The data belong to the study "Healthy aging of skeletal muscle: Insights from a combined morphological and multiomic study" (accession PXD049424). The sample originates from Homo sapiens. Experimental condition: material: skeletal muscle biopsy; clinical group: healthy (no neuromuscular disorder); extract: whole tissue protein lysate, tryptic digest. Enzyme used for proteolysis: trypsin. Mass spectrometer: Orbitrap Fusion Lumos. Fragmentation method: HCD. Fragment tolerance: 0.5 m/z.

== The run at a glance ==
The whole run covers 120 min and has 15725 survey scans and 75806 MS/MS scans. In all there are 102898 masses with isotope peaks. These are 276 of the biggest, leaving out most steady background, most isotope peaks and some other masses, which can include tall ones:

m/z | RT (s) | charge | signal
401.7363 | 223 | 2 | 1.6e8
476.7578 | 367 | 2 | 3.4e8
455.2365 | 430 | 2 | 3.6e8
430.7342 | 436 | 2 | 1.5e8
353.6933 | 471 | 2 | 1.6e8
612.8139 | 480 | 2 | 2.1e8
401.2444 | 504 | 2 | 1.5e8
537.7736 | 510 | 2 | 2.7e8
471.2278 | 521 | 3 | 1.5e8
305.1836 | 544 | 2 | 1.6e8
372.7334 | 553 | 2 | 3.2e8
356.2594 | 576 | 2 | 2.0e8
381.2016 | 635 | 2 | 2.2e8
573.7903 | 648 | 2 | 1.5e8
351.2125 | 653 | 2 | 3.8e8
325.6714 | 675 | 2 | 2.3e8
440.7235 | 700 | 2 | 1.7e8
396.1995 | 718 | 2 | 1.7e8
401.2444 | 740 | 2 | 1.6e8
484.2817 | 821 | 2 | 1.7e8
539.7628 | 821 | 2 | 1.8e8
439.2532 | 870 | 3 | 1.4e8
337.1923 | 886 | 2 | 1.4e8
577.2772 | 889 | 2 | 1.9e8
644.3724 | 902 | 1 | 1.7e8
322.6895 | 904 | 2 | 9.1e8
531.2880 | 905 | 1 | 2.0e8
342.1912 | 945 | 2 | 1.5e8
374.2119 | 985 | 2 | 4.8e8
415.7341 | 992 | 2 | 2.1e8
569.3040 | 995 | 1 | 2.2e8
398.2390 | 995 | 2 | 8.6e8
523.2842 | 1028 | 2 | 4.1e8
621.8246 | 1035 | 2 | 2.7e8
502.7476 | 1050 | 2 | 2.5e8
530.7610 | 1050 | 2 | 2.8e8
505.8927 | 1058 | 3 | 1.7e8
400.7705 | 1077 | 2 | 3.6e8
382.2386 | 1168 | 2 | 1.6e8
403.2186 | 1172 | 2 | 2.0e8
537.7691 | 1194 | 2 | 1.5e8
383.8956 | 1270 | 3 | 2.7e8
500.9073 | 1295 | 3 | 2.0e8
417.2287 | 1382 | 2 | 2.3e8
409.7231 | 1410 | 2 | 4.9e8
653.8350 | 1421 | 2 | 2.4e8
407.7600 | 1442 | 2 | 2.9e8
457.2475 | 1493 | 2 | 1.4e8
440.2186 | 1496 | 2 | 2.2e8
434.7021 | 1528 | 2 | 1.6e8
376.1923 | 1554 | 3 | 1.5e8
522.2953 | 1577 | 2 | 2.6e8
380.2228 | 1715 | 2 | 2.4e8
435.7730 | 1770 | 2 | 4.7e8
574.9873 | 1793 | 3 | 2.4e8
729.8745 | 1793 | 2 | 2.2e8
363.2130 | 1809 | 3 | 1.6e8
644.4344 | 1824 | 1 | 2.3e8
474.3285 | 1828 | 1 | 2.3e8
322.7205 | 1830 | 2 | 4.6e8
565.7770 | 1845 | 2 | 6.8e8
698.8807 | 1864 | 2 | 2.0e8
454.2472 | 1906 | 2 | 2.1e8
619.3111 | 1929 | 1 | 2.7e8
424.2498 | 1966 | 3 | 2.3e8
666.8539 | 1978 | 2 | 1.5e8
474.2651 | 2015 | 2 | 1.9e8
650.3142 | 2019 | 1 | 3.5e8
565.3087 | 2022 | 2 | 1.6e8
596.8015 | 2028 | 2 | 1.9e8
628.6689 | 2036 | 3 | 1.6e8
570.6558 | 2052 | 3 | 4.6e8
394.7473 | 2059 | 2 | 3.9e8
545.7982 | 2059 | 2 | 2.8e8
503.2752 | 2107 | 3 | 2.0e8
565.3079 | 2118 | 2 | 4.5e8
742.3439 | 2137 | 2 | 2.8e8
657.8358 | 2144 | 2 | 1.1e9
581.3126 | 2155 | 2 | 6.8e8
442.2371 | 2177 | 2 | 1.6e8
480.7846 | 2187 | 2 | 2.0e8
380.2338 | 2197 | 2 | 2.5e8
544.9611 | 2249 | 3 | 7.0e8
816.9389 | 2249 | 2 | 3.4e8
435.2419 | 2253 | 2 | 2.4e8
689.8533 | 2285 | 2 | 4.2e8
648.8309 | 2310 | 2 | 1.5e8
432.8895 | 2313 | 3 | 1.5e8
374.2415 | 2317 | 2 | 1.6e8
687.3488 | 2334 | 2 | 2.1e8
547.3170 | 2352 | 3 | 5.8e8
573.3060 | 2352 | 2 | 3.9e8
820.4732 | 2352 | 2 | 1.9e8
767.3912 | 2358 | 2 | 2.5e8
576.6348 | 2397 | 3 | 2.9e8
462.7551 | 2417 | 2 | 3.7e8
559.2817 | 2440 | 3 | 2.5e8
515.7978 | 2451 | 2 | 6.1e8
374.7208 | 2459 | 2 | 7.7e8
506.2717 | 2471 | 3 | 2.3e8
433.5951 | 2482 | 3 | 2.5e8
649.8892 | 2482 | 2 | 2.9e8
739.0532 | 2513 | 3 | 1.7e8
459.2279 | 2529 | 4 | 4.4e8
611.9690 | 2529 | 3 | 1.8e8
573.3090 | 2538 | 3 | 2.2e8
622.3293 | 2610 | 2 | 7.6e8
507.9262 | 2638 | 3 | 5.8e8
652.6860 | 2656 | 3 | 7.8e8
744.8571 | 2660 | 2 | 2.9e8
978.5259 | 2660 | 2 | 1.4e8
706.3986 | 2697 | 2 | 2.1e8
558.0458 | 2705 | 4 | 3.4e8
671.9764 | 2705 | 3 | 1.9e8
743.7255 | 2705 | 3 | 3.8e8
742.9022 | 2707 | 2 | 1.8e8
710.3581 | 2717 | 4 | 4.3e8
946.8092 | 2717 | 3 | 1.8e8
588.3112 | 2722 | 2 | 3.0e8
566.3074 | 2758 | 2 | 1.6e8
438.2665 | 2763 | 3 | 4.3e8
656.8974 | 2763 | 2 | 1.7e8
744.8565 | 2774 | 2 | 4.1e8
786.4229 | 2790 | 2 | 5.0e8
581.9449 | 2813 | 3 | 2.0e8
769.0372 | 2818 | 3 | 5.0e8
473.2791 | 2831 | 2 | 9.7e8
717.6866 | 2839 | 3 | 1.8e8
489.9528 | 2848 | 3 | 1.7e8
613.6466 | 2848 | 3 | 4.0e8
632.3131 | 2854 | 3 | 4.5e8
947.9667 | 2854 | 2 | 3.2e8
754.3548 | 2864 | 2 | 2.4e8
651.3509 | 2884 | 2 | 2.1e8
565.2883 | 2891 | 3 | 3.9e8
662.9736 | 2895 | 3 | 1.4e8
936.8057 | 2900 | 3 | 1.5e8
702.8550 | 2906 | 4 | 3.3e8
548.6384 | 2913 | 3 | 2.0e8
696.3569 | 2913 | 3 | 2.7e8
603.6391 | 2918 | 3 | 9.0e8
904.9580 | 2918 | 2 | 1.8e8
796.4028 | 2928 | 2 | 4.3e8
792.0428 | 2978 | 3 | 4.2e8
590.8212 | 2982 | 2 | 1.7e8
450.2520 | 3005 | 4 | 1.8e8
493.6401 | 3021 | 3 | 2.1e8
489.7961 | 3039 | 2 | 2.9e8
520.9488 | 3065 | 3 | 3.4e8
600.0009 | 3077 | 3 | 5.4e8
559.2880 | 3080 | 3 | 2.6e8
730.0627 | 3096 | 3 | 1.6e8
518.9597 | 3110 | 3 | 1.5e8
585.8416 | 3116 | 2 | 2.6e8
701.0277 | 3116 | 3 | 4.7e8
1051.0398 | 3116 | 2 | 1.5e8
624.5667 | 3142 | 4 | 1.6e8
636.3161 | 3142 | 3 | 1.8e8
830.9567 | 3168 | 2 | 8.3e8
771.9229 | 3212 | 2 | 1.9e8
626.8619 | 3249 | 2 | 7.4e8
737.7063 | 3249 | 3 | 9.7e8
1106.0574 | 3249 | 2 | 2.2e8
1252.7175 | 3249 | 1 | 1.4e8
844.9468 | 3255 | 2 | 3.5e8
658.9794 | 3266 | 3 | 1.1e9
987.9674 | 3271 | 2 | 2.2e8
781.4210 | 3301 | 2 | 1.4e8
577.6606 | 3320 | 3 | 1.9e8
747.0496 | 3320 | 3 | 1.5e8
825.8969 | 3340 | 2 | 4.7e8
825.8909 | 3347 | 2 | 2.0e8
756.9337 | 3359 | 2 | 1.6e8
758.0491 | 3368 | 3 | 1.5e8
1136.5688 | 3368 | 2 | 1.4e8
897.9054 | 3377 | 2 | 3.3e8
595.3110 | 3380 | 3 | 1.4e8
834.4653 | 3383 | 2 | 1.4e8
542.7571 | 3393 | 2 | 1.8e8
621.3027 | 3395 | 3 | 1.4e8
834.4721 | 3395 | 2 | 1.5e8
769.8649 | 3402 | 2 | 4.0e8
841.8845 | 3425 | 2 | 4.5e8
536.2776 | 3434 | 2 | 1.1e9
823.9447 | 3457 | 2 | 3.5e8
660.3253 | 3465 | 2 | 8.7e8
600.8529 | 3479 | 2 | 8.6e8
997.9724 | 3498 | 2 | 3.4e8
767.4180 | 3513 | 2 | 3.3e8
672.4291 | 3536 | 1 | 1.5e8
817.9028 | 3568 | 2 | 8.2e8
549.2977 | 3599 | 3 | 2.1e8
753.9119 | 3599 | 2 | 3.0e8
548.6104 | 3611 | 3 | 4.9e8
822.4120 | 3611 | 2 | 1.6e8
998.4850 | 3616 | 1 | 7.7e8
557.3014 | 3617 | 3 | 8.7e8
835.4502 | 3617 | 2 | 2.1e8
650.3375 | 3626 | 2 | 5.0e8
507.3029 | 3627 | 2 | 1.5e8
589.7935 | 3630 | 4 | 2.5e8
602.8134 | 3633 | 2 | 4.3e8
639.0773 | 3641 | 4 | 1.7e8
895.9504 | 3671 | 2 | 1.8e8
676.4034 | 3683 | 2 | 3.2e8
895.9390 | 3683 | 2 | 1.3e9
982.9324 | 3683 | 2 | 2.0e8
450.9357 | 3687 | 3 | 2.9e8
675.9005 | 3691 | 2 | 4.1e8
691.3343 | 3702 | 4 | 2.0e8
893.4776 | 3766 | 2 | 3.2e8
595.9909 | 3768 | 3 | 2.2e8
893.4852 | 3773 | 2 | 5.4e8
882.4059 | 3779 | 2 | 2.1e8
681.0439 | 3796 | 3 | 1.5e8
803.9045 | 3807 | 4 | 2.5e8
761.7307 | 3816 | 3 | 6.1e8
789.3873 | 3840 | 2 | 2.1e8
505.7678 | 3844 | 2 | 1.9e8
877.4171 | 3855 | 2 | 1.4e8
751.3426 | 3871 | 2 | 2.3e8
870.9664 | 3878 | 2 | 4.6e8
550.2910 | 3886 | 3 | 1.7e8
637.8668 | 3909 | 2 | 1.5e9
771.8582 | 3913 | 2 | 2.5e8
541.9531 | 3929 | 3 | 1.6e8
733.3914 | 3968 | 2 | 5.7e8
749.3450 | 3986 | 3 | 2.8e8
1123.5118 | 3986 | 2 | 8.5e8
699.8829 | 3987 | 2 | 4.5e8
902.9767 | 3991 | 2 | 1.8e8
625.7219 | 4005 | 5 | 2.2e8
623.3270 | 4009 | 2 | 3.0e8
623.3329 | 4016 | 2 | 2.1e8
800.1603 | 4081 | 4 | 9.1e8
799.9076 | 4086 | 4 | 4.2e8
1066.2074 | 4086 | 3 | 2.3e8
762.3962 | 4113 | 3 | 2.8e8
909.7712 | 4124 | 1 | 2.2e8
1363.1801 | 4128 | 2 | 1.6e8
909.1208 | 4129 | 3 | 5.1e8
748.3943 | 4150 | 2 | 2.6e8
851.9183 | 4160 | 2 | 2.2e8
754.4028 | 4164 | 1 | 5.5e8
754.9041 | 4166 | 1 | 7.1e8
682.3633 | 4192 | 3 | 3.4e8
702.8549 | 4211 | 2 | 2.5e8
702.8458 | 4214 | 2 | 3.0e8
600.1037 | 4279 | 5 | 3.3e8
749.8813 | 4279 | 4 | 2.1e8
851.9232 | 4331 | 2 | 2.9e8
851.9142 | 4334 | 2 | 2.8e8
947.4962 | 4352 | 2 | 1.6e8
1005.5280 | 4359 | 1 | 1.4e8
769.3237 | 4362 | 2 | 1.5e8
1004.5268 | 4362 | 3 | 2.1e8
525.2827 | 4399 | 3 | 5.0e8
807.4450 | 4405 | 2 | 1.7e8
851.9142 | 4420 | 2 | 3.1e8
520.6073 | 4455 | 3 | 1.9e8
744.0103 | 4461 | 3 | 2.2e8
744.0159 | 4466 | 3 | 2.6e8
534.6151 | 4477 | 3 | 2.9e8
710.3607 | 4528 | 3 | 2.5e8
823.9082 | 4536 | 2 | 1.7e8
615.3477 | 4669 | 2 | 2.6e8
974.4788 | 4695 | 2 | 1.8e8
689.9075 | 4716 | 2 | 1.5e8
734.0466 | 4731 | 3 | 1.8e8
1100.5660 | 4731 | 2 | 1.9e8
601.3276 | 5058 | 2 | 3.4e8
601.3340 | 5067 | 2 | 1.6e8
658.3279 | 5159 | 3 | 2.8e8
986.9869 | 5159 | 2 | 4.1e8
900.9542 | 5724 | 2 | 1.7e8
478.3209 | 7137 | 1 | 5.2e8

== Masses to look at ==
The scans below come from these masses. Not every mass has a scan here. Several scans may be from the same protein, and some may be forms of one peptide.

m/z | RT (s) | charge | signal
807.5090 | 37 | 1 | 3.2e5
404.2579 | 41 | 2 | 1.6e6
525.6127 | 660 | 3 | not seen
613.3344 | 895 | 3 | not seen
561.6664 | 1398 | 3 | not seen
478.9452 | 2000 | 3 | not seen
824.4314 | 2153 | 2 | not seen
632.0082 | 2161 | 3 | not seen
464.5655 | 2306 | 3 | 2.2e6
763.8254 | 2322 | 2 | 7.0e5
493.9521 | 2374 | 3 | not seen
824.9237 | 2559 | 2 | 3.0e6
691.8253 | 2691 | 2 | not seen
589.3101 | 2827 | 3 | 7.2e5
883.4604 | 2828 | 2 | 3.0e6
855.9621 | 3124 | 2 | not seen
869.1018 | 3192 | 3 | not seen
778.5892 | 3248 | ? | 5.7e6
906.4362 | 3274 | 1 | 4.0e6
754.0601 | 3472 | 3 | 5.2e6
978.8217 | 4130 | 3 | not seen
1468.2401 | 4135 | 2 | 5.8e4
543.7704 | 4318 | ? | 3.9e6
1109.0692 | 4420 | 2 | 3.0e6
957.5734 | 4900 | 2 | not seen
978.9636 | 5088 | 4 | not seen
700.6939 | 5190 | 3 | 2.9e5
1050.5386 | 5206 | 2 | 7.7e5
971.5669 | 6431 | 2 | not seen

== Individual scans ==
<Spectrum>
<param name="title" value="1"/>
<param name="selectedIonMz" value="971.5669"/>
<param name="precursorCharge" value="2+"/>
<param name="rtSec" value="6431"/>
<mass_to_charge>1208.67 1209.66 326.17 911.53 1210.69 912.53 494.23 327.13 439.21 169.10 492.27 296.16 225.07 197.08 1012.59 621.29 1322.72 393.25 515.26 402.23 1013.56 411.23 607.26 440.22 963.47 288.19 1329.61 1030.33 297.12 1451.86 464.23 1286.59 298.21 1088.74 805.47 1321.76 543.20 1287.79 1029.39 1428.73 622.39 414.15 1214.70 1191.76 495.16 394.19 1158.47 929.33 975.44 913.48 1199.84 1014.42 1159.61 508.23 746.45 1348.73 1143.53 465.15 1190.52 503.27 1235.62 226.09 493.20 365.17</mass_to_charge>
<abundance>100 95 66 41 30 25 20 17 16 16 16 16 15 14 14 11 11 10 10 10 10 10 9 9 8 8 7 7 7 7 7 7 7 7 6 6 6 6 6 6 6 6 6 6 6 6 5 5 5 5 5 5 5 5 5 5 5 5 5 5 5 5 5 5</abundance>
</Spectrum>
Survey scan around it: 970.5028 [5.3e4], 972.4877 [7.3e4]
Likeliest peptide: [Formyl]-VPAPVEIPVTPPTLVSGLK
P(correct): 85%
Source protein: Titin (TTN, Q8WZ42)
Peaks accounted for: y12 = 1208.67 | y12 13C = 1209.66 | y9 = 911.53 | b5 = 492.27 | b3 = 296.16 | b2 = 225.07 | a2 = 197.08 | y10 = 1012.59 | b6 = 621.29 | b4 = 393.25 | a5 = 464.23 | y13 = 1321.76 | b6 13C = 622.39 | y12-17 = 1191.76 | y5 = 503.27 | b5 13C = 493.20 | a4 = 365.17

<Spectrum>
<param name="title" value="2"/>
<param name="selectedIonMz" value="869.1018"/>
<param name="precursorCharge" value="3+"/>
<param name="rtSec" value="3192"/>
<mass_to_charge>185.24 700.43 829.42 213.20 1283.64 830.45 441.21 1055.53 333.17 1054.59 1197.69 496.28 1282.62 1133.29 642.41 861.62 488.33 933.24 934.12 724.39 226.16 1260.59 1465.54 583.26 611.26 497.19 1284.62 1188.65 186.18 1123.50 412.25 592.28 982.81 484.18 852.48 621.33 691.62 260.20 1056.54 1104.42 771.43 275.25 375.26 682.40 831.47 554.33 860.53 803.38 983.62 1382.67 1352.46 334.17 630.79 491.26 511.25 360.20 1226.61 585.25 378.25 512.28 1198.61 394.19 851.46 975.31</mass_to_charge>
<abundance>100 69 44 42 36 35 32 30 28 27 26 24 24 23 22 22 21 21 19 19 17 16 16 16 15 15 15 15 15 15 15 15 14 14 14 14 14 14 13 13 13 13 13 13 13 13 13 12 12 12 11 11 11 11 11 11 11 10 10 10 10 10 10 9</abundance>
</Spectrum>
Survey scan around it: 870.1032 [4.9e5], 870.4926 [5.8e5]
Likeliest peptide: LVEGGSVVFGC[Trioxidation]QVGGNPKPHVYWK
P(correct): 80%
Source protein: Titin (TTN, Q8WZ42), if the peptide is right
Peaks accounted for: a2 = 185.24 | y6 = 829.42 | b2 = 213.20 | b21^2+ = 1055.53 | y2 = 333.17 | y8 = 1054.59 | y3 = 496.28 | y11 = 1282.62 | b7 = 642.41 | y16^2+ = 933.24 | y21-18^2+ = 1123.50 | y17^2+ = 982.81 | y12^2+ = 691.62 | y20^2+ = 1104.42 | y14^3+ = 554.33 | a9 = 860.53

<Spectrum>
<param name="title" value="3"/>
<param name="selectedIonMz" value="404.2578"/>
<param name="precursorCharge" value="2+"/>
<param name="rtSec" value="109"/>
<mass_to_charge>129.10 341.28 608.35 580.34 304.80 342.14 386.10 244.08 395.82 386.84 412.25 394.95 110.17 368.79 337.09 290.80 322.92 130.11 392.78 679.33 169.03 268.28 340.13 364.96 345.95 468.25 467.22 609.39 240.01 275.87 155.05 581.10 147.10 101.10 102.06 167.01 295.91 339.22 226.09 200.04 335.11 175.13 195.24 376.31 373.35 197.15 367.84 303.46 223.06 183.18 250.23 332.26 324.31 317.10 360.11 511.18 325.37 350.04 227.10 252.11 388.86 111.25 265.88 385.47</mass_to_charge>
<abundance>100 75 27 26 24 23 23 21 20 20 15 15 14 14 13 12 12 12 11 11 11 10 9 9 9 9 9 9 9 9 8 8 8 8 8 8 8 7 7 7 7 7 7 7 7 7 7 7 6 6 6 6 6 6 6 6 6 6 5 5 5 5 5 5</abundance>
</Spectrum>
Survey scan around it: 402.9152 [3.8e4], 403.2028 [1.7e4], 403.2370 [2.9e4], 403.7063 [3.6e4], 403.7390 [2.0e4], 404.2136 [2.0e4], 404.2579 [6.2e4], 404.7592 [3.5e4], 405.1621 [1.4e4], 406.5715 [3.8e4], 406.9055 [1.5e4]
Likeliest peptide: KAPVAPPK
P(correct): 98%
Source protein: a variant or close relative of Titin (TTN, Q8WZ42)
Peaks accounted for: y1-18 = 129.10 | y3 = 341.28 | y6 = 608.35 | y6^2+ = 304.80 | y2 = 244.08 | y4 = 412.25 | y7 = 679.33 | y7^2+ = 340.13 | b5 = 467.22 | y6 13C = 609.39 | y1 = 147.10 | a1 = 101.10 | y2-18 = 226.09 | b2 = 200.04 | b2-17 = 183.18

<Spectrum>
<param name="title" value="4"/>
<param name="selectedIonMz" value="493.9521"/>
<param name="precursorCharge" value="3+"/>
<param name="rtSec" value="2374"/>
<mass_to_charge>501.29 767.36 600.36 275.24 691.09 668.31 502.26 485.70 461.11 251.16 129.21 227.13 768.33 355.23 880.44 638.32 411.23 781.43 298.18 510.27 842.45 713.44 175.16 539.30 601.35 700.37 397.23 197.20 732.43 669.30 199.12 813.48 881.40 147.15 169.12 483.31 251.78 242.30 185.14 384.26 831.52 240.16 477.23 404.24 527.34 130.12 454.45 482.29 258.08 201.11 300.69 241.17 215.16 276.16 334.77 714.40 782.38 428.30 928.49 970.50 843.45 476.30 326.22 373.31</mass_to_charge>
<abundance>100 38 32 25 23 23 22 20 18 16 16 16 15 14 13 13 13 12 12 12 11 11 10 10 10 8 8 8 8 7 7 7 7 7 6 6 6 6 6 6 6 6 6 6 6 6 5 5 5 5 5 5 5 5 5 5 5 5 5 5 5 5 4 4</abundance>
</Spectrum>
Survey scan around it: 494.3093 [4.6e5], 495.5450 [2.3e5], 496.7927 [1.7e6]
Likeliest peptide: VPEALQEIVPEKK
P(correct): 99%
Source protein: a variant or close relative of Titin (TTN, Q8WZ42)
Peaks accounted for: y4 = 501.29 | b7 = 767.36 | y5 = 600.36 | y2 = 275.24 | y12^2+ = 691.09 | y4 13C = 502.26 | y8^2+ = 485.70 | y12^3+ = 461.11 | y4^2+ = 251.16 | b7 13C = 768.33 | b8 = 880.44 | b6 = 638.32 | a3 = 298.18 | b5 = 510.27 | y7 = 842.45 | y6 = 713.44 | b10^2+ = 539.30 | y5 13C = 601.35 | b4 = 397.23 | b2 = 197.20 | b8 13C = 881.40 | y1 = 147.15 | a2 = 169.12 | y4-18 = 483.31 | b7^2+ = 384.26 | y3 = 404.24 | y5^2+ = 300.69 | y6 13C = 714.40 | y8 = 970.50 | y7 13C = 843.45 | b3 = 326.22

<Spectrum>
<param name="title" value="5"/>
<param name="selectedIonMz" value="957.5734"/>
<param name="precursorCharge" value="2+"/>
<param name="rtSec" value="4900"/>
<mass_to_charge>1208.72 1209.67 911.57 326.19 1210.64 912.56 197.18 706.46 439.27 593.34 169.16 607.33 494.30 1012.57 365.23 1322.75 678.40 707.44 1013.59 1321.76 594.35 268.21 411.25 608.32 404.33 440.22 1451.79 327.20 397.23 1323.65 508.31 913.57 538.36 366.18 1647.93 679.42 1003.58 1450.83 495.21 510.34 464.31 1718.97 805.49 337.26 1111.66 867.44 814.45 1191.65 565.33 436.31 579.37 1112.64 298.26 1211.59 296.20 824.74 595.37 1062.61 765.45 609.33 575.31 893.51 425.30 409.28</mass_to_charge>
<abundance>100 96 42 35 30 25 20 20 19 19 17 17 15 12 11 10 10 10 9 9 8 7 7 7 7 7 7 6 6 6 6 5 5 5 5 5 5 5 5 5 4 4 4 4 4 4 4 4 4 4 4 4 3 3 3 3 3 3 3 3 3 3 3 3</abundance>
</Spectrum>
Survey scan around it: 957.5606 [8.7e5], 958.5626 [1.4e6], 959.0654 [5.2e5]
Compared with scan 1, this peptide measures about 27.99 Da lighter. Shared peaks include scan 1's y9, y10, y12 and y13. Shifted by that mass: that scan's b2 to 197.18, b3 to 268.21, b4 to 365.23, b5 to 464.31, b6 to 593.34.
Likeliest peptide: VPAPVEIPVTPPTLVSGLK
P(correct): 99%
Source protein: Titin (TTN, Q8WZ42)
Peaks accounted for: y12 = 1208.72 | y12 13C = 1209.67 | y9 = 911.57 | y9 13C = 912.56 | b2 = 197.18 | b7 = 706.46 | b6 = 593.34 | a2 = 169.16 | y10 = 1012.57 | b4 = 365.23 | a7 = 678.40 | b7 13C = 707.44 | y10 13C = 1013.59 | y13 = 1321.76 | b6 13C = 594.35 | b3 = 268.21 | y4 = 404.33 | b10 = 1003.58 | y14 = 1450.83 | b5 = 464.31 | a4 = 337.26 | y11 = 1111.66 | y8 = 814.45 | y12-17 = 1191.65 | a6 = 565.33 | a5 = 436.31 | b6-18 = 575.31 | y9-18 = 893.51

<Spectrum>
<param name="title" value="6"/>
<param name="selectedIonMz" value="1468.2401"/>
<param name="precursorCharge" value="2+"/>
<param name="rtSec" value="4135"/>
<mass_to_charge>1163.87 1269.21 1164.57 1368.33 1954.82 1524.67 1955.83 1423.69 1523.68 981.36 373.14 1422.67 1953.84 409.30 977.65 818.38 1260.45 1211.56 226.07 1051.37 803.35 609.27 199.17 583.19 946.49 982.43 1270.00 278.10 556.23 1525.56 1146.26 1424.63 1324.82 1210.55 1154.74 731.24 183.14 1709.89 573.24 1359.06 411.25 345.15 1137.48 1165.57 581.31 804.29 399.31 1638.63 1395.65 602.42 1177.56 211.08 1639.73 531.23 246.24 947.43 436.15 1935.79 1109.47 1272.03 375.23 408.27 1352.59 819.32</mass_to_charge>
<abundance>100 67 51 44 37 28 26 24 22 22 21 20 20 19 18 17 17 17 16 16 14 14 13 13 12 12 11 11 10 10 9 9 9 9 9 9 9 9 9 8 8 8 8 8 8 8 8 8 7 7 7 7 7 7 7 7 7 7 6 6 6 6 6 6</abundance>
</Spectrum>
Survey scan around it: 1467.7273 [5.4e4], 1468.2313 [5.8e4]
Likeliest peptide: AEPTPLPQFPFADTPDTYKSEAGVEVK isolated at M+1
P(correct): 55%
Next best: AEPTPLPQ[Deamidated]FPFADTPDTYKSEAGVEVK (confidence 35%)
Either deamidation, or the instrument picked a heavier isotope.
Source protein: Titin (TTN, Q8WZ42)
Peaks accounted for, taking the likeliest candidate: y21^2+ = 1163.87 | y14 = 1523.68 | b9 = 981.36 | y13 = 1422.67 | y18 = 1953.84 | y18^2+ = 977.65 | y8 = 818.38 | b6 = 609.27 | y9 = 946.49 | b9 13C = 982.43 | y11 = 1210.55 | y21-18^2+ = 1154.74 | y7 = 731.24 | b2-18 = 183.14 | y16 = 1709.89 | a6 = 581.31 | b4 = 399.31 | y15 = 1638.63 | y6 = 602.42 | y15 13C = 1639.73 | y5 = 531.23 | y2 = 246.24 | y9 13C = 947.43 | y18-18 = 1935.79 | y10 = 1109.47 | y3 = 375.23 | y8 13C = 819.32

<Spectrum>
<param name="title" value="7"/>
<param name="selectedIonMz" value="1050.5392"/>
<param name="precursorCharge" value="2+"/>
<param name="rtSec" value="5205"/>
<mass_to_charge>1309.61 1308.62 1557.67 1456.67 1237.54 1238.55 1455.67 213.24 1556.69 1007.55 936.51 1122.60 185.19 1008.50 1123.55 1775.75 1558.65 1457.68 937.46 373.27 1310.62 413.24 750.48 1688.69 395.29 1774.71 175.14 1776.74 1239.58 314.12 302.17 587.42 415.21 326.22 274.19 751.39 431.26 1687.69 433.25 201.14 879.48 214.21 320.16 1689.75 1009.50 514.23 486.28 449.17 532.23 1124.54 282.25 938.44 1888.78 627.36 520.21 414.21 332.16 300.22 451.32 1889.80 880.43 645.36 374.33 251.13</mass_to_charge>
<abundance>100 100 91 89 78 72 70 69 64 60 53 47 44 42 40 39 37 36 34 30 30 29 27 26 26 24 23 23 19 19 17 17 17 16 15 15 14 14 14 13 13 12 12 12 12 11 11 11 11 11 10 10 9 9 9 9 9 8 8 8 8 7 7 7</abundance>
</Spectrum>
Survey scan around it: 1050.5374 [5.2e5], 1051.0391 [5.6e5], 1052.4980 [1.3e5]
Likeliest peptide: LVISMTFADDAGEYTIVVR
P(correct): 99%
Source protein: Titin (TTN, Q8WZ42)
Peaks accounted for: y12 13C = 1309.61 | y12 = 1308.62 | y11 = 1237.54 | y11 13C = 1238.55 | y13 = 1455.67 | b2 = 213.24 | y14 = 1556.69 | y9 = 1007.55 | y8 = 936.51 | y10 = 1122.60 | a2 = 185.19 | y9 13C = 1008.50 | y10 13C = 1123.55 | y8 13C = 937.46 | y3 = 373.27 | b4 = 413.24 | y6 = 750.48 | b4-18 = 395.29 | y16 = 1774.71 | y1 = 175.14 | y5 = 587.42 | b3 = 326.22 | y2 = 274.19 | y6 13C = 751.39 | y15 = 1687.69 | y7 = 879.48 | y4 = 486.28 | b6-18 = 627.36 | b4 13C = 414.21 | y7 13C = 880.43 | b6 = 645.36 | y3 13C = 374.33

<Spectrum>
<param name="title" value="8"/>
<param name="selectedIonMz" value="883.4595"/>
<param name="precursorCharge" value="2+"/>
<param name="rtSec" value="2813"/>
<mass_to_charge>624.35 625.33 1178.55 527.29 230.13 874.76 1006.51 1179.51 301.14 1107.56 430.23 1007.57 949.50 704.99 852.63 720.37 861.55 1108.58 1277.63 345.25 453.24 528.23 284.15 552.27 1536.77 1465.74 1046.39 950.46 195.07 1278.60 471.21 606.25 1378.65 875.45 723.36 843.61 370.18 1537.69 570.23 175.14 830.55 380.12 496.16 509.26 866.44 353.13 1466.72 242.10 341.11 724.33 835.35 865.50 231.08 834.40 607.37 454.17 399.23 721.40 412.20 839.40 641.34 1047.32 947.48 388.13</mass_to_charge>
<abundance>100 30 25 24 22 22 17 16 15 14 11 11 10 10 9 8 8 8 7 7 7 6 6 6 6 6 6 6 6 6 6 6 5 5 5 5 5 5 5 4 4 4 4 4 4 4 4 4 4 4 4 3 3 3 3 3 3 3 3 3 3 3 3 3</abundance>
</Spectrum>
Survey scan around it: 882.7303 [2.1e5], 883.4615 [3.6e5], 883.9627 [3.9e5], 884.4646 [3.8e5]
Likeliest peptide: TQASTVATGPEVPPPWK
P(correct): 99%
Source protein: Titin (TTN, Q8WZ42)
Peaks accounted for: y5 = 624.35 | y5 13C = 625.33 | y11 = 1178.55 | y4 = 527.29 | b2 = 230.13 | precursor-18^2+ = 874.76 | y9 = 1006.51 | y11 13C = 1179.51 | b3 = 301.14 | y10 = 1107.56 | y3 = 430.23 | y9 13C = 1007.57 | y8 = 949.50 | y7 = 852.63 | y10 13C = 1108.58 | y12 = 1277.63 | y4 13C = 528.23 | b3-17 = 284.15 | y15 = 1536.77 | y14 = 1465.74 | y8 13C = 950.46 | y12 13C = 1278.60 | b5-18 = 471.21 | y5-18 = 606.25 | y13 = 1378.65 | y6 = 723.36 | b4-18 = 370.18 | y15 13C = 1537.69 | b6-18 = 570.23 | y4-18 = 509.26 | y14 13C = 1466.72 | y7-17 = 835.35 | y7-18 = 834.40 | y3-18 = 412.20 | b7-18 = 641.34 | b4 = 388.13

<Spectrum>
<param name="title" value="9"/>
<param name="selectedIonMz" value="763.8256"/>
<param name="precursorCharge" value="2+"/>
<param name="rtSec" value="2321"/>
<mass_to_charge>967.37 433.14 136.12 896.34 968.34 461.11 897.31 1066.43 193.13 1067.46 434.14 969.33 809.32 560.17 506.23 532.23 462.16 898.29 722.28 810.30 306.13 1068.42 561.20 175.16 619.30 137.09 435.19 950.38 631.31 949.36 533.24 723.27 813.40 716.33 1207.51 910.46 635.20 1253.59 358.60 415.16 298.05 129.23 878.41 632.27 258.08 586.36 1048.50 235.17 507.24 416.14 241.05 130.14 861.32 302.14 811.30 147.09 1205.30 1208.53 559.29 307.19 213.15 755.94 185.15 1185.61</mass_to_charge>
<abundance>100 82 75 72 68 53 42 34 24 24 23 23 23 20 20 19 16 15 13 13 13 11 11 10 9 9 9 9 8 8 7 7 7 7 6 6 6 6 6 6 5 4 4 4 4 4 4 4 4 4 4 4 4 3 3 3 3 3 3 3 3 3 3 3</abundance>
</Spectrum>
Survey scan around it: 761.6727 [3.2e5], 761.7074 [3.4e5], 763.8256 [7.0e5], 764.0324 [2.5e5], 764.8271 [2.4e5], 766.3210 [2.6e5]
Likeliest peptide: [Gln->pyro-Glu]-QEGYVASSSEAEMR
P(correct): 99%
Source protein: Titin (TTN, Q8WZ42)
Peaks accounted for: y9 = 967.37 | a4 = 433.14 | immonium Y = 136.12 | y8 = 896.34 | y9 13C = 968.34 | b4 = 461.11 | y8 13C = 897.31 | y10 = 1066.43 | y10 13C = 1067.46 | y7 = 809.32 | b5 = 560.17 | y4 = 506.23 | a5 = 532.23 | b4 13C = 462.16 | y6 = 722.28 | y7 13C = 810.30 | y2 = 306.13 | y1 = 175.16 | y3 = 435.19 | y9-17 = 950.38 | b6 = 631.31 | y9-18 = 949.36 | y6 13C = 723.27 | y5 = 635.20 | b3 = 298.05 | y8-18 = 878.41 | b6 13C = 632.27 | y10-18 = 1048.50 | y4 13C = 507.24 | b2 = 241.05 | a2 = 213.15

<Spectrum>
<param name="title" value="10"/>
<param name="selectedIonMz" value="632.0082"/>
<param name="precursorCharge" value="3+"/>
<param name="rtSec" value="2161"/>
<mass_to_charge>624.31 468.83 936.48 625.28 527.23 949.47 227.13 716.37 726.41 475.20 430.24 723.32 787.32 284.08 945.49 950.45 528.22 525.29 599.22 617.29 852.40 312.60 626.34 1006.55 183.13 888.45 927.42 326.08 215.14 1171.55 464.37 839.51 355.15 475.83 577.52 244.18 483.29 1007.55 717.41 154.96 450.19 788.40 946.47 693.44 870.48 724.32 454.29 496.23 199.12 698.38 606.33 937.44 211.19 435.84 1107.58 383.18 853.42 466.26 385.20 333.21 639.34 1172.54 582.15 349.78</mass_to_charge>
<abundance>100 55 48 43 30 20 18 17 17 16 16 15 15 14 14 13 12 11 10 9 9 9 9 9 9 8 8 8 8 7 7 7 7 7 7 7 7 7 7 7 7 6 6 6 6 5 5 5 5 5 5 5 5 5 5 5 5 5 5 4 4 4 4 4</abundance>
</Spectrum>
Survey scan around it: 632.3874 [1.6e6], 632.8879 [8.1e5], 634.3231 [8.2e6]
Compared with scan 8, the neutral mass is about 128.10 Da heavier. The peaks in common include that scan's y3, y4, y5, y6, y7, y8, y9 and y10.
Likeliest peptide: KTQASTVATGPEVPPPWK
P(correct): 99%
Source protein: Titin (TTN, Q8WZ42)
Peaks accounted for: y5 = 624.31 | y5 13C = 625.28 | y4 = 527.23 | y8 = 949.47 | b7 = 716.37 | y8^2+ = 475.20 | y3 = 430.24 | y6 = 723.32 | b8 = 787.32 | b10 = 945.49 | y8 13C = 950.45 | y4 13C = 528.22 | b6-18 = 599.22 | b6 = 617.29 | y7 = 852.40 | y5^2+ = 312.60 | y9 = 1006.55 | b9 = 888.45 | b10-18 = 927.42 | b4^2+ = 215.14 | b12 = 1171.55 | y9 13C = 1007.55 | b7 13C = 717.41 | b8 13C = 788.40 | b10 13C = 946.47 | b9-18 = 870.48 | y6 13C = 724.32 | b7-18 = 698.38 | y5-18 = 606.33 | b9-18^2+ = 435.84 | y10 = 1107.58 | y7 13C = 853.42 | y2 = 333.21 | y12^2+ = 639.34 | b12 13C = 1172.54

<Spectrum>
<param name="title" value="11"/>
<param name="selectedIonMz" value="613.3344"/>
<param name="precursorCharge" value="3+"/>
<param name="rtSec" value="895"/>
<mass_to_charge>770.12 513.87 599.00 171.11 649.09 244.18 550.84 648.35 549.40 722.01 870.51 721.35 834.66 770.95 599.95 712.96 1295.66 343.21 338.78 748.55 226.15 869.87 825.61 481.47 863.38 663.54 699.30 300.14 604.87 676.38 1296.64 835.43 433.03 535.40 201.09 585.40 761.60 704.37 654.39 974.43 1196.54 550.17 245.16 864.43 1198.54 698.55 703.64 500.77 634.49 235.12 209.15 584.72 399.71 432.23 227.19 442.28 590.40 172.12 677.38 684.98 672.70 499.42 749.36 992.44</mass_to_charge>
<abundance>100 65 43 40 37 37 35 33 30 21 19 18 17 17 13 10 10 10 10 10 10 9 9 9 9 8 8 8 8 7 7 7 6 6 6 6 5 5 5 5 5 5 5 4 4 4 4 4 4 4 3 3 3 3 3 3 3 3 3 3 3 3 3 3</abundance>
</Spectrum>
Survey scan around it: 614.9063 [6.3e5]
Likeliest peptide: VAEPPQRPASEPHVVPK
P(correct): 99%
Source protein: Titin (TTN, Q8WZ42)
Peaks accounted for: y14^2+ = 770.12 | y14^3+ = 513.87 | b2 = 171.11 | y2 = 244.18 | y13^2+ = 721.35 | y15^2+ = 834.66 | y3 = 343.21 | y6^2+ = 338.78 | b14^2+ = 748.55 | y2-18 = 226.15 | y16^2+ = 869.87 | y15-18^2+ = 825.61 | y13^3+ = 481.47 | b13^2+ = 699.30 | b3 = 300.14 | y6 = 676.38 | y4 = 442.28 | y6 13C = 677.38

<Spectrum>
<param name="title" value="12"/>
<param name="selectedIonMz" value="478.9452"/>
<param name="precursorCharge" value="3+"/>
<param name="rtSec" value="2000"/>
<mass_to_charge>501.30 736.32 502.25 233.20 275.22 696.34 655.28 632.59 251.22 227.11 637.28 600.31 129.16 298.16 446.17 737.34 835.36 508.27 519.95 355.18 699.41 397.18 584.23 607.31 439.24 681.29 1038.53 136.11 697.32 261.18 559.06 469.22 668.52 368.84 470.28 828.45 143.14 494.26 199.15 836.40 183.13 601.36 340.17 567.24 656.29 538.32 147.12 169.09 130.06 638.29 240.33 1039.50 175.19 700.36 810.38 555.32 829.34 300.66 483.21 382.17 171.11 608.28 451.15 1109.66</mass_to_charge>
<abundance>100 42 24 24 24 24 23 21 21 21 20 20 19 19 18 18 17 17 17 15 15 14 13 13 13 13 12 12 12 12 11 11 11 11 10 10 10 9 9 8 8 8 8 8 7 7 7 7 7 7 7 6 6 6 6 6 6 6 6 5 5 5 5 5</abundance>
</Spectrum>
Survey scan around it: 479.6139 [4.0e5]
Likeliest peptide: VPEAPIEVVPEKK
P(correct): 99%
Source protein: a variant or close relative of Titin (TTN, Q8WZ42)
Peaks accounted for: y4 = 501.30 | b7 = 736.32 | y4 13C = 502.25 | y2 = 275.22 | y4^2+ = 251.22 | y5 = 600.31 | a3 = 298.16 | y12^3+ = 446.17 | b7 13C = 737.34 | b8 = 835.36 | y9^2+ = 519.95 | y6 = 699.41 | b4 = 397.18 | b6 = 607.31 | y9 = 1038.53 | y12^2+ = 668.52 | b7^2+ = 368.84 | y7 = 828.45 | b5 = 494.26 | b8 13C = 836.40 | y5 13C = 601.36 | y1 = 147.12 | a2 = 169.09 | y9 13C = 1039.50 | y6 13C = 700.36 | y7-18 = 810.38 | y10^2+ = 555.32 | y7 13C = 829.34 | y5^2+ = 300.66 | y4-18 = 483.21 | b6 13C = 608.28 | y10 = 1109.66

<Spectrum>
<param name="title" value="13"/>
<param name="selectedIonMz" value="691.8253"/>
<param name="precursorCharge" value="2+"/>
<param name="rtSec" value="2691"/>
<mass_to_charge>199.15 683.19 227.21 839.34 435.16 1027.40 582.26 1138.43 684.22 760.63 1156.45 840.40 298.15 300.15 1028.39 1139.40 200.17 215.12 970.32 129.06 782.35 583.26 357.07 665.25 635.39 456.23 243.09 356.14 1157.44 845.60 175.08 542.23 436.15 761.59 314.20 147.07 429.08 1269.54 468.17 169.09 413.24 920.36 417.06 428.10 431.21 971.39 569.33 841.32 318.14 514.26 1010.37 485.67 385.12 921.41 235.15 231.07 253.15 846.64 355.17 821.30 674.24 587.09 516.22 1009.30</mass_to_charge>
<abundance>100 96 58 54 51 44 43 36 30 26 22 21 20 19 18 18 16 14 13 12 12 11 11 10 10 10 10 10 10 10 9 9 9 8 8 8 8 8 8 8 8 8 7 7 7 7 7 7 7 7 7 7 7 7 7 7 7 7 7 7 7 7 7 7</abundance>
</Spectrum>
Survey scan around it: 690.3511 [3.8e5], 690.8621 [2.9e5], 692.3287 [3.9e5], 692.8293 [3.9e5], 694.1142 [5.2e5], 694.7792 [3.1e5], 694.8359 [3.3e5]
Likeliest peptide: ILEGMGVTFHC[Trioxidation]K
P(correct): 90%
Source protein: Titin (TTN, Q8WZ42)
Peaks accounted for: a2 = 199.15 | b2 = 227.21 | y7 = 839.34 | y3 = 435.16 | y9 = 1027.40 | y4 = 582.26 | y10 = 1156.45 | y7 13C = 840.40 | y2 = 298.15 | y9 13C = 1028.39 | y8 = 970.32 | y1-18 = 129.06 | y6 = 782.35 | y5-18 = 665.25 | y11^2+ = 635.39 | b3 = 356.14 | y10 13C = 1157.44 | y3 13C = 436.15 | y1 = 147.07 | y11 = 1269.54 | b4 = 413.24 | y3-18 = 417.06 | y8 13C = 971.39 | y9^2+ = 514.26 | y9-17 = 1010.37 | y8^2+ = 485.67 | a4 = 385.12 | y7-18 = 821.30 | a5 = 516.22

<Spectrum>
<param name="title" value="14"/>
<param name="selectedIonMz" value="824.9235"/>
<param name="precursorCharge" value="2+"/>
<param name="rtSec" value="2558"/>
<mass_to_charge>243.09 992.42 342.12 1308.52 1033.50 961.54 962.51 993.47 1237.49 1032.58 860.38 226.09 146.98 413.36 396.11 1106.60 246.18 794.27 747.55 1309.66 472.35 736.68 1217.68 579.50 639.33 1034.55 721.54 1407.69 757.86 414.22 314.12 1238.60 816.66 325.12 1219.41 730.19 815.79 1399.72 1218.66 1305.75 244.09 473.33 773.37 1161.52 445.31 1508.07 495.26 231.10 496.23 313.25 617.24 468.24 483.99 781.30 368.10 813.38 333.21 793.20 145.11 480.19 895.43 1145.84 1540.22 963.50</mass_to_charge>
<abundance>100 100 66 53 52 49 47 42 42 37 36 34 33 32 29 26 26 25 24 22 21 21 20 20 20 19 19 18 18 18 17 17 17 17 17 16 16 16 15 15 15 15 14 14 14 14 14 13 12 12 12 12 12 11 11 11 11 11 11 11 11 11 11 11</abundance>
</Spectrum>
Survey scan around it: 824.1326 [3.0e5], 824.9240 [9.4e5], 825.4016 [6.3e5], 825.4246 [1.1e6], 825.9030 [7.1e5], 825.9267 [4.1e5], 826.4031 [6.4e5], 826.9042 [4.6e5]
Likeliest peptide: ATNGSGQ[Deamidated]ATSTAELLVK
P(correct): 65%
Next best: ATN[Deamidated]GSGQATSTAELLVK (confidence 30%)
Localization is not certain.
Source protein: Titin (TTN, Q8WZ42)
Peaks accounted for, taking the likeliest candidate: y9 = 961.54 | y10 = 1032.58 | y8 = 860.38 | y1 = 146.98 | y2 = 246.18 | y4 = 472.35 | precursor-18^2+ = 815.79 | y12 = 1218.66 | y13 = 1305.75 | y7 = 773.37 | y11 = 1161.52 | b7 = 617.24 | a2 = 145.11

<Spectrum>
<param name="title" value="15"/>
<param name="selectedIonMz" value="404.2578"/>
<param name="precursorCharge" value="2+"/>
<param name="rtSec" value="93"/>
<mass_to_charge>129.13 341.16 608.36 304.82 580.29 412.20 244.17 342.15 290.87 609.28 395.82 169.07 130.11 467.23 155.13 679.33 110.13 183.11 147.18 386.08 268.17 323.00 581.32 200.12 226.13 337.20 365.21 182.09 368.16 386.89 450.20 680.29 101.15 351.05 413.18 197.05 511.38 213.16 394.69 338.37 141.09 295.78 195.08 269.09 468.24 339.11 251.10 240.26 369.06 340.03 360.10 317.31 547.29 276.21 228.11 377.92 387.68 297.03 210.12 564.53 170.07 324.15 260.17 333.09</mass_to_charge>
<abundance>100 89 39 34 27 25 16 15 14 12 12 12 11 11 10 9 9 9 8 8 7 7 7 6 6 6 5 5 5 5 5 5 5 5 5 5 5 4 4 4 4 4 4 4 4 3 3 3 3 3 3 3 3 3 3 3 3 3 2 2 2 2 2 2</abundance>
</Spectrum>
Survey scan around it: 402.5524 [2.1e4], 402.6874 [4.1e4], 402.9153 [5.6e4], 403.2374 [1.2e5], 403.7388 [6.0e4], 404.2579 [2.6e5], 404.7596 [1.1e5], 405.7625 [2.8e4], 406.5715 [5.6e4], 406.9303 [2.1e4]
Same precursor as scan 3 and at about the same time. Recurring here: that scan's b5, y1, y2, y3, y4, y6, y6^2+ and y7.
Likeliest peptide: KAPVAPPK
P(correct): 99%
Source protein: a variant or close relative of Titin (TTN, Q8WZ42)
Peaks accounted for: y1-18 = 129.13 | y3 = 341.16 | y6 = 608.36 | y6^2+ = 304.82 | y4 = 412.20 | y2 = 244.17 | y6 13C = 609.28 | b5 = 467.23 | y7 = 679.33 | b2-17 = 183.11 | y1 = 147.18 | b2 = 200.12 | y2-18 = 226.13 | b2-18 = 182.09 | b5-17 = 450.20 | y7 13C = 680.29 | a1 = 101.15 | y4 13C = 413.18 | b5 13C = 468.24 | b6-17 = 547.29

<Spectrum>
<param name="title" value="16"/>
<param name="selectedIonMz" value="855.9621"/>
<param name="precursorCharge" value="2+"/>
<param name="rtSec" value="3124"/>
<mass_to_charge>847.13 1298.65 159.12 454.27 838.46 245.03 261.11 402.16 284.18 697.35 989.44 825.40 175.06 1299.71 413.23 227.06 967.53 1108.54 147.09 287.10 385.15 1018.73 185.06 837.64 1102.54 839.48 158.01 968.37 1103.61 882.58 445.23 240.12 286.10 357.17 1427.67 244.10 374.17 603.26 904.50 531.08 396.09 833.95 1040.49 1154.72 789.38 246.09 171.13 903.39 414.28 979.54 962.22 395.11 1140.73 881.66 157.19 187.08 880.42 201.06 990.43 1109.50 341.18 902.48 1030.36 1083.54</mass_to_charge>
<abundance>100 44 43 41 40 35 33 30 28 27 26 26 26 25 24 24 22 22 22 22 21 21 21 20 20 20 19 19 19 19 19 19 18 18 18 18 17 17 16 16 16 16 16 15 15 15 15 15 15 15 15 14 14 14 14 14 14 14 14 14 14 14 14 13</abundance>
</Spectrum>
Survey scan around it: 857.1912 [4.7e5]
Likeliest peptide: [Formyl]-VREPVISAVEQTAQR
P(correct): 85%
Source protein: Titin (TTN, Q8WZ42)
Peaks accounted for: precursor-18^2+ = 847.13 | y12 = 1298.65 | b2 = 284.18 | y9 = 989.44 | y1 = 175.06 | y12 13C = 1299.71 | b3 = 413.23 | b10 = 1108.54 | a3 = 385.15 | y10 = 1102.54 | y1-17 = 158.01 | y2-17 = 286.10 | y3-17 = 357.17 | y13 = 1427.67 | y3 = 374.17 | y5 = 603.26 | b3-17 = 396.09 | b9 = 979.54 | b3-18 = 395.11 | b8 = 880.42 | y9 13C = 990.43 | b10 13C = 1109.50 | y8 = 902.48

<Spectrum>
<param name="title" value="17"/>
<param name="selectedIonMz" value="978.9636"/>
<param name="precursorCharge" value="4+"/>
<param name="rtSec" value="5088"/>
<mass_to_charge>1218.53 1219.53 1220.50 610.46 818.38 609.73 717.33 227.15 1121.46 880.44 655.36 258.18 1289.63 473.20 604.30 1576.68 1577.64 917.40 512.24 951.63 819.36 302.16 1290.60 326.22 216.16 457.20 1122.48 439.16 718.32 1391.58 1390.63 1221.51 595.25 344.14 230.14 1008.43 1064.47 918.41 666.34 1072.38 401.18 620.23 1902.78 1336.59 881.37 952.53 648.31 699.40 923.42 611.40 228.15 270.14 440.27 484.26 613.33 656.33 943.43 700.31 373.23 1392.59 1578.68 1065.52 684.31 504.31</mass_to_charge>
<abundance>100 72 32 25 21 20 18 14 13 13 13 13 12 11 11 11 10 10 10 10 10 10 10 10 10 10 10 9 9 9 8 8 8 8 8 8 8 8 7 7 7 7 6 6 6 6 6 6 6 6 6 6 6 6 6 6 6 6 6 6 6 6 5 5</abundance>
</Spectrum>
Likeliest peptide: SQQEMLYQTQVTAFVQEPKVGETAPGFVYSEYEK isolated at M+1
P(correct): 35%
Next best: SQQEMLYQTQVTAFVQ[Deamidated]EPKVGETAPGFVYSEYEK (confidence 35%); SQQEMLYQTQ[Deamidated]VTAFVQEPKVGETAPGFVYSEYEK (confidence 15%)
Either deamidation, or the instrument picked a heavier isotope.
Source protein: Titin (TTN, Q8WZ42)
Peaks accounted for, taking the likeliest candidate: y10 = 1218.53 | y10 13C = 1219.53 | y6 = 818.38 | y10^2+ = 609.73 | b6 = 717.33 | y9 = 1121.46 | b7 = 880.44 | y5 = 655.36 | y2-18 = 258.18 | y11 = 1289.63 | b4 = 473.20 | b5 = 604.30 | y14 = 1576.68 | y14 13C = 1577.64 | y7 = 917.40 | y6 13C = 819.36 | y11 13C = 1290.60 | b3-18 = 326.22 | b2 = 216.16 | y9 13C = 1122.48 | y3 = 439.16 | b6 13C = 718.32 | y12 13C = 1391.58 | y12 = 1390.63 | b3 = 344.14 | b8 = 1008.43 | y8 = 1064.47 | y7 13C = 918.41 | b11 = 1336.59 | b7 13C = 881.37 | b6-18 = 699.40 | y5 13C = 656.33 | y8 13C = 1065.52

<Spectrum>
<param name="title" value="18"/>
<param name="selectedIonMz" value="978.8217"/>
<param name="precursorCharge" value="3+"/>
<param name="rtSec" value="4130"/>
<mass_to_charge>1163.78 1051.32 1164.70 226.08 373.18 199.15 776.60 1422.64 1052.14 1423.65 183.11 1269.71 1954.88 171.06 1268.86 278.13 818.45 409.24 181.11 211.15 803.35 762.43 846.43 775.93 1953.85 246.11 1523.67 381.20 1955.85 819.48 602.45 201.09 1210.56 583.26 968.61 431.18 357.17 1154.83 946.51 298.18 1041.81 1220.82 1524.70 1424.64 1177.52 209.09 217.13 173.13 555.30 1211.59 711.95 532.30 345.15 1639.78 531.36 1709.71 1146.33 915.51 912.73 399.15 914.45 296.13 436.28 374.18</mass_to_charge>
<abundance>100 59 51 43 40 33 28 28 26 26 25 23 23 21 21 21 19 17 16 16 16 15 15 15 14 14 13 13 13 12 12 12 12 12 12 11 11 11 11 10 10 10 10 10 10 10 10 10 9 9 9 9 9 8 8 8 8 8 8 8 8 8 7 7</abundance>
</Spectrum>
Likeliest peptide: AEPTPLPQFPFADTPDTYKSEAGVEVK
P(correct): 99%
Source protein: Titin (TTN, Q8WZ42)
Peaks accounted for: y21^2+ = 1163.78 | y19^2+ = 1051.32 | y13 = 1422.64 | y13 13C = 1423.65 | b2-18 = 183.11 | y23^2+ = 1268.86 | y8 = 818.45 | y14^2+ = 762.43 | y23^3+ or y16-18^2+ = 846.43 | y18 = 1953.85 | y2 = 246.11 | y14 = 1523.67 | b4-18 = 381.20 | y8 13C = 819.48 | y6 = 602.45 | b2 = 201.09 | y11 = 1210.56 | y18-18^2+ = 968.61 | y3-18 = 357.17 | y9 = 946.51 | b3 = 298.18 | y14 13C = 1524.70 | a2 = 173.13 | y10^2+ = 555.30 | y11 13C = 1211.59 | y13^2+ = 711.95 | y5 = 531.36 | y16 = 1709.71 | b4 = 399.15

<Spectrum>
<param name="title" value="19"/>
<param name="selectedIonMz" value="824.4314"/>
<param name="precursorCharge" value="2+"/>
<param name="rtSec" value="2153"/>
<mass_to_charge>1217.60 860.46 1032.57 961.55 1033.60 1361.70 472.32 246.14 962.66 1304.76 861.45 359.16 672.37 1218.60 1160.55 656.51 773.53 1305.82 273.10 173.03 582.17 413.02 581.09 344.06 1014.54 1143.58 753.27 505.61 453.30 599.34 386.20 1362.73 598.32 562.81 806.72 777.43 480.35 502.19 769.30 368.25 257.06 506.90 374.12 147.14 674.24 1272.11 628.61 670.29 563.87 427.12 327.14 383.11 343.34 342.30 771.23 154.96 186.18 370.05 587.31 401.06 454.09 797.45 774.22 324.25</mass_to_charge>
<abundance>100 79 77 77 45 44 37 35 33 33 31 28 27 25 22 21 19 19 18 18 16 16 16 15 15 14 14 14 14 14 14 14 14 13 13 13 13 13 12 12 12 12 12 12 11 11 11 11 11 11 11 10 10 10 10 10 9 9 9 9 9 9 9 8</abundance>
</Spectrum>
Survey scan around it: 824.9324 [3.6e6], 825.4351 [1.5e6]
Likeliest peptide: ATNGSGQATSTAELLVK
P(correct): 99%
Source protein: Titin (TTN, Q8WZ42)
Peaks accounted for: y12 = 1217.60 | y8 = 860.46 | y10 = 1032.57 | y9 = 961.55 | y10 13C = 1033.60 | y14 = 1361.70 | y4 = 472.32 | y2 = 246.14 | y9 13C = 962.66 | y13 = 1304.76 | y8 13C = 861.45 | y3 = 359.16 | y6 = 672.37 | y12 13C = 1218.60 | y11 = 1160.55 | y7 = 773.53 | y13 13C = 1305.82 | b2 = 173.03 | b4 = 344.06 | y10-18 = 1014.54 | y11-17 = 1143.58 | y14 13C = 1362.73 | y1 = 147.14 | b8-17 = 670.29 | b4-17 = 327.14 | y3-17 = 342.30 | b9-17 = 771.23 | b2-18 = 154.96

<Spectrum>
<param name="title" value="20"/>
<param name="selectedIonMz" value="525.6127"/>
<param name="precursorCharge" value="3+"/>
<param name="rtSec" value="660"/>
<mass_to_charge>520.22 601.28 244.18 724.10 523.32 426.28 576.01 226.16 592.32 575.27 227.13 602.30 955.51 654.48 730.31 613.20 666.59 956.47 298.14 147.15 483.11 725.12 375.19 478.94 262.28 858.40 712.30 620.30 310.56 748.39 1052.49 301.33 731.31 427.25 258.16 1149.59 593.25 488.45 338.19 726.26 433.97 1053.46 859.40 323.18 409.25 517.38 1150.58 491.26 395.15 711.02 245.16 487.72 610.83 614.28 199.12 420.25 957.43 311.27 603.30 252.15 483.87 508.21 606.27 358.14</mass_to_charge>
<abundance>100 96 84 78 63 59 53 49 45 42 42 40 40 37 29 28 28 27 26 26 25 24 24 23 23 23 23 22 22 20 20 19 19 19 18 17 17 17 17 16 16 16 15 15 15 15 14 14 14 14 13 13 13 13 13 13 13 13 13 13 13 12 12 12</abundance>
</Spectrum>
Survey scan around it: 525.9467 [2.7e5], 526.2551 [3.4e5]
Likeliest peptide: KPEAPPPKEPEMPK
P(correct): 99%
Source protein: a variant or close relative of Titin (TTN, Q8WZ42)
Peaks accounted for: y5 = 601.28 | y2 = 244.18 | y13^2+ = 724.10 | b5 = 523.32 | b4 = 426.28 | b2 = 226.16 | y10^2+ = 575.27 | y5 13C = 602.30 | y8 = 955.51 | y6 = 730.31 | b12^2+ or y12-18^2+ = 666.59 | y8 13C = 956.47 | y1 = 147.15 | y3 = 375.19 | b5^2+ = 262.28 | y7 = 858.40 | y6-18 = 712.30 | b6 = 620.30 | y9 = 1052.49 | y5^2+ = 301.33 | b4 13C = 427.25 | y10 = 1149.59 | b3-17 = 338.19 | y9 13C = 1053.46 | y7 13C = 859.40 | b4-17 = 409.25 | y10 13C = 1150.58 | b9^2+ = 487.72 | y11^2+ = 610.83 | b10^3+ or y3-17 = 358.14

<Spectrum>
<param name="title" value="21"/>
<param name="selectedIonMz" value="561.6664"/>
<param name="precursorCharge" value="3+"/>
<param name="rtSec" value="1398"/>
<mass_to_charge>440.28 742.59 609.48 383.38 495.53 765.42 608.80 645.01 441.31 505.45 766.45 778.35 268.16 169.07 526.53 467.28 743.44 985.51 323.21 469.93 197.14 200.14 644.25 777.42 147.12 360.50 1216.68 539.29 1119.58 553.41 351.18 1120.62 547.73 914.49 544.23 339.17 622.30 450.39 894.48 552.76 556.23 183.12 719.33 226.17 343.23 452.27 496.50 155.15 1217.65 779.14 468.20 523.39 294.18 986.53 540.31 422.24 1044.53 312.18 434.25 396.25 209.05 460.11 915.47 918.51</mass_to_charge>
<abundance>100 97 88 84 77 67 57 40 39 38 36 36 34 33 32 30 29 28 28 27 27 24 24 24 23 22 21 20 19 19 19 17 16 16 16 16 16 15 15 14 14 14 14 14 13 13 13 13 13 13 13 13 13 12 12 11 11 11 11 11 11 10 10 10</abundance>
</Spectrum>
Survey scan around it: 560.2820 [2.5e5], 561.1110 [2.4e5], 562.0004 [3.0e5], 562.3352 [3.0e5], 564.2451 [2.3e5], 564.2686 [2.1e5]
Relative to scan 3, this peptide measures about 875.48 Da heavier. Recurring here: scan 3's b2, b5 and y1. Shifted by that mass, divided by the ion's charge: that scan's y2 to 1119.58 (y10 here), y3 to 1216.68 (y11 here), y6^2+ to 742.59 (y14^2+ here), y7^2+ to 778.35 (y15^2+ here).
Likeliest peptide: KAPVAPPKEPEVPPVK
P(correct): 99%
Source protein: a variant or close relative of Titin (TTN, Q8WZ42)
Peaks accounted for: y4 = 440.28 | y14^2+ = 742.59 | y7^2+ = 383.38 | y14^3+ = 495.53 | y7 = 765.42 | y11^2+ = 608.80 | y4 13C = 441.31 | y7 13C = 766.45 | y15^2+ = 778.35 | b5 = 467.28 | b2 = 200.14 | y1 = 147.12 | y11 = 1216.68 | y5 = 539.29 | y10 = 1119.58 | y10 13C = 1120.62 | b12^2+ = 622.30 | y8 = 894.48 | b2-17 = 183.12 | b14^2+ = 719.33 | y3 = 343.23 | y11 13C = 1217.65 | b5 13C = 468.20 | y4-18 = 422.24 | b4 = 396.25 | b9^2+ = 460.11 | b9 = 918.51

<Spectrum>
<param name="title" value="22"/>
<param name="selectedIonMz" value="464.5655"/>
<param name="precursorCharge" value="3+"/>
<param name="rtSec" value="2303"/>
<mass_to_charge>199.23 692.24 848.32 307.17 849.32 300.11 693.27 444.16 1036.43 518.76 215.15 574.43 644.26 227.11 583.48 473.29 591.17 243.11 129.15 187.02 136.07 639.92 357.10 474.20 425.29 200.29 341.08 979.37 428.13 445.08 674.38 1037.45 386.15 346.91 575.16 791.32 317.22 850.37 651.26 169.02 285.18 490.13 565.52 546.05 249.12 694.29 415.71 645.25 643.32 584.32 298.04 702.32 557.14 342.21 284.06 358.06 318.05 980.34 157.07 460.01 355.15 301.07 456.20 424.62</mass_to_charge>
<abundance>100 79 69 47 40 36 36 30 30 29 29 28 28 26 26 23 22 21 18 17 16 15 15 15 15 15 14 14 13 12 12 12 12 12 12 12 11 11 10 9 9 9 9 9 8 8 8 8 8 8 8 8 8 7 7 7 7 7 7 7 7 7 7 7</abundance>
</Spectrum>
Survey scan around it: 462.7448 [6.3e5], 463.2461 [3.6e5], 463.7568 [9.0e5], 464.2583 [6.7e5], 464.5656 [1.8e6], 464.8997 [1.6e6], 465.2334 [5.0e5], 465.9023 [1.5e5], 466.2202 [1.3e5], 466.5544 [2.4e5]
Compared with scan 13, the neutral mass is about 9.04 Da heavier. Shared peaks include that scan's b2. Shifted by that mass: scan 13's y2 to 307.17, y3 to 444.16, y4 to 591.17, y6 to 791.32, y7 to 848.32.
Likeliest peptide: ILEGMGVTFHC[Carbamidomethyl]K
P(correct): 99%
Source protein: Titin (TTN, Q8WZ42)
Peaks accounted for: a2 = 199.23 | y5 = 692.24 | y7 = 848.32 | y2 = 307.17 | y7 13C = 849.32 | y5 13C = 693.27 | y3 = 444.16 | y9 = 1036.43 | y9^2+ = 518.76 | b2 = 227.11 | y10^2+ = 583.48 | y4 = 591.17 | y11^2+ = 639.92 | y8 = 979.37 | y3 13C = 445.08 | y9 13C = 1037.45 | y6 = 791.32 | y8^2+ = 490.13 | y8 13C = 980.34 | y7^2+ = 424.62

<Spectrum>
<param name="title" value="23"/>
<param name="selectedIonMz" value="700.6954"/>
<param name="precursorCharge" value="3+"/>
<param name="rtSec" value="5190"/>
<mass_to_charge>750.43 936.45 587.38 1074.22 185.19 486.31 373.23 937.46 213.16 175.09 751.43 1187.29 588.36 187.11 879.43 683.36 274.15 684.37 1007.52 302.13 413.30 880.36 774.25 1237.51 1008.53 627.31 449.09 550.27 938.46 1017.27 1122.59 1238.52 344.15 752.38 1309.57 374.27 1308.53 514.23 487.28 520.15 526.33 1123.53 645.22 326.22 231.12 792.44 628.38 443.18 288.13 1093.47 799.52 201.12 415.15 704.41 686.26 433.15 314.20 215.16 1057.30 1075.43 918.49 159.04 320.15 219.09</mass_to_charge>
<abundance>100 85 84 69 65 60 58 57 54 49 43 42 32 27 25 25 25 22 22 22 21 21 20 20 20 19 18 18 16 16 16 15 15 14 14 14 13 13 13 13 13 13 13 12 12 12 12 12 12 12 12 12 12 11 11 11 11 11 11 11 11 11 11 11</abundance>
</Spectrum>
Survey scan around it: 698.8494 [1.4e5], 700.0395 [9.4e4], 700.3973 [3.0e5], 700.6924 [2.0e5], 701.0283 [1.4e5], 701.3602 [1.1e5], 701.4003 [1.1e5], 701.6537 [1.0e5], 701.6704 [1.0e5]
Same neutral mass as scan 7, at another charge and at about the same time. The peaks in common include scan 7's y5, y6, y7, y8, y9, y10, y11 and y12.
Likeliest peptide: LVISMTFADDAGEYTIVVR
P(correct): 99%
Source protein: Titin (TTN, Q8WZ42)
Peaks accounted for: y6 = 750.43 | y8 = 936.45 | y5 = 587.38 | a2 = 185.19 | y4 = 486.31 | y3 = 373.23 | y8 13C = 937.46 | b2 = 213.16 | y1 = 175.09 | y6 13C = 751.43 | y5 13C = 588.36 | y3^2+ = 187.11 | y7 = 879.43 | y2 = 274.15 | y9 = 1007.52 | b4 = 413.30 | y11 = 1237.51 | b6-18 = 627.31 | y10 = 1122.59 | y11 13C = 1238.52 | y3 13C = 374.27 | y12 = 1308.53 | y4 13C = 487.28 | b5-18 = 526.33 | y10 13C = 1123.53 | b6 = 645.22 | b3 = 326.22 | b7 = 792.44 | b10 = 1093.47 | y8-18 = 918.49

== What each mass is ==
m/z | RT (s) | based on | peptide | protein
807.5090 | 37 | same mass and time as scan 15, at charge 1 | KAPVAPPK | a variant or close relative of TTN
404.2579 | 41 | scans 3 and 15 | KAPVAPPK | a variant or close relative of TTN
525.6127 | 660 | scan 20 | KPEAPPPKEPEMPK | a variant or close relative of TTN
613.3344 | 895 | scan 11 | VAEPPQRPASEPHVVPK | TTN
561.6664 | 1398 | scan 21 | KAPVAPPKEPEVPPVK | a variant or close relative of TTN
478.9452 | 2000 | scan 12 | VPEAPIEVVPEKK | a variant or close relative of TTN
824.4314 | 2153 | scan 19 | ATNGSGQATSTAELLVK | TTN
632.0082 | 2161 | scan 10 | KTQASTVATGPEVPPPWK | TTN
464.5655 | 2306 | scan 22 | ILEGMGVTFHC[Carbamidomethyl]K | TTN
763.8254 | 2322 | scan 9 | [Gln->pyro-Glu]-QEGYVASSSEAEMR | TTN
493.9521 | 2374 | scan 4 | VPEALQEIVPEKK | a variant or close relative of TTN
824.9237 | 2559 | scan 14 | ATNGSGQ[Deamidated]ATSTAELLVK (site uncertain) | TTN
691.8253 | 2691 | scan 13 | ILEGMGVTFHC[Trioxidation]K | TTN
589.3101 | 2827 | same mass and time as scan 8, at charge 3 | TQASTVATGPEVPPPWK | TTN
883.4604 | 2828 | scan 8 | TQASTVATGPEVPPPWK | TTN
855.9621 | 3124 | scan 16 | [Formyl]-VREPVISAVEQTAQR | TTN
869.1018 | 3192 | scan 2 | LVEGGSVVFGC[Trioxidation]QVGGNPKPHVYWK (uncertain) | TTN, if the peptide is right
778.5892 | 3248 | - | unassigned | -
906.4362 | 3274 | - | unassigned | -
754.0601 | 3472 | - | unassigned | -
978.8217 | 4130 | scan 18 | AEPTPLPQFPFADTPDTYKSEAGVEVK | TTN
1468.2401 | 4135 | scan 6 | AEPTPLPQFPFADTPDTYKSEAGVEVK isolated at M+1 (uncertain) | TTN
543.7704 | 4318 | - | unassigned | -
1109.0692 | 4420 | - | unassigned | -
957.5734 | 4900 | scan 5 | VPAPVEIPVTPPTLVSGLK | TTN
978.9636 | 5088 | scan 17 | SQQEMLYQTQVTAFVQEPKVGETAPGFVYSEYEK isolated at M+1 (uncertain) | TTN
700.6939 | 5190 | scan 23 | LVISMTFADDAGEYTIVVR | TTN
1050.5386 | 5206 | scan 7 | LVISMTFADDAGEYTIVVR | TTN
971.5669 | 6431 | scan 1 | [Formyl]-VPAPVEIPVTPPTLVSGLK | TTN

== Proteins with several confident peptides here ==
- Scans 1, 3, 4, 5, 6, 7, 8, 9, 10, 11, 12, 13, 14, 15, 16, 17, 18, 19, 20, 21, 22 and 23: 16 peptides of Titin (TTN, Q8WZ42) or of its close relatives. Scan 2 may belong here too.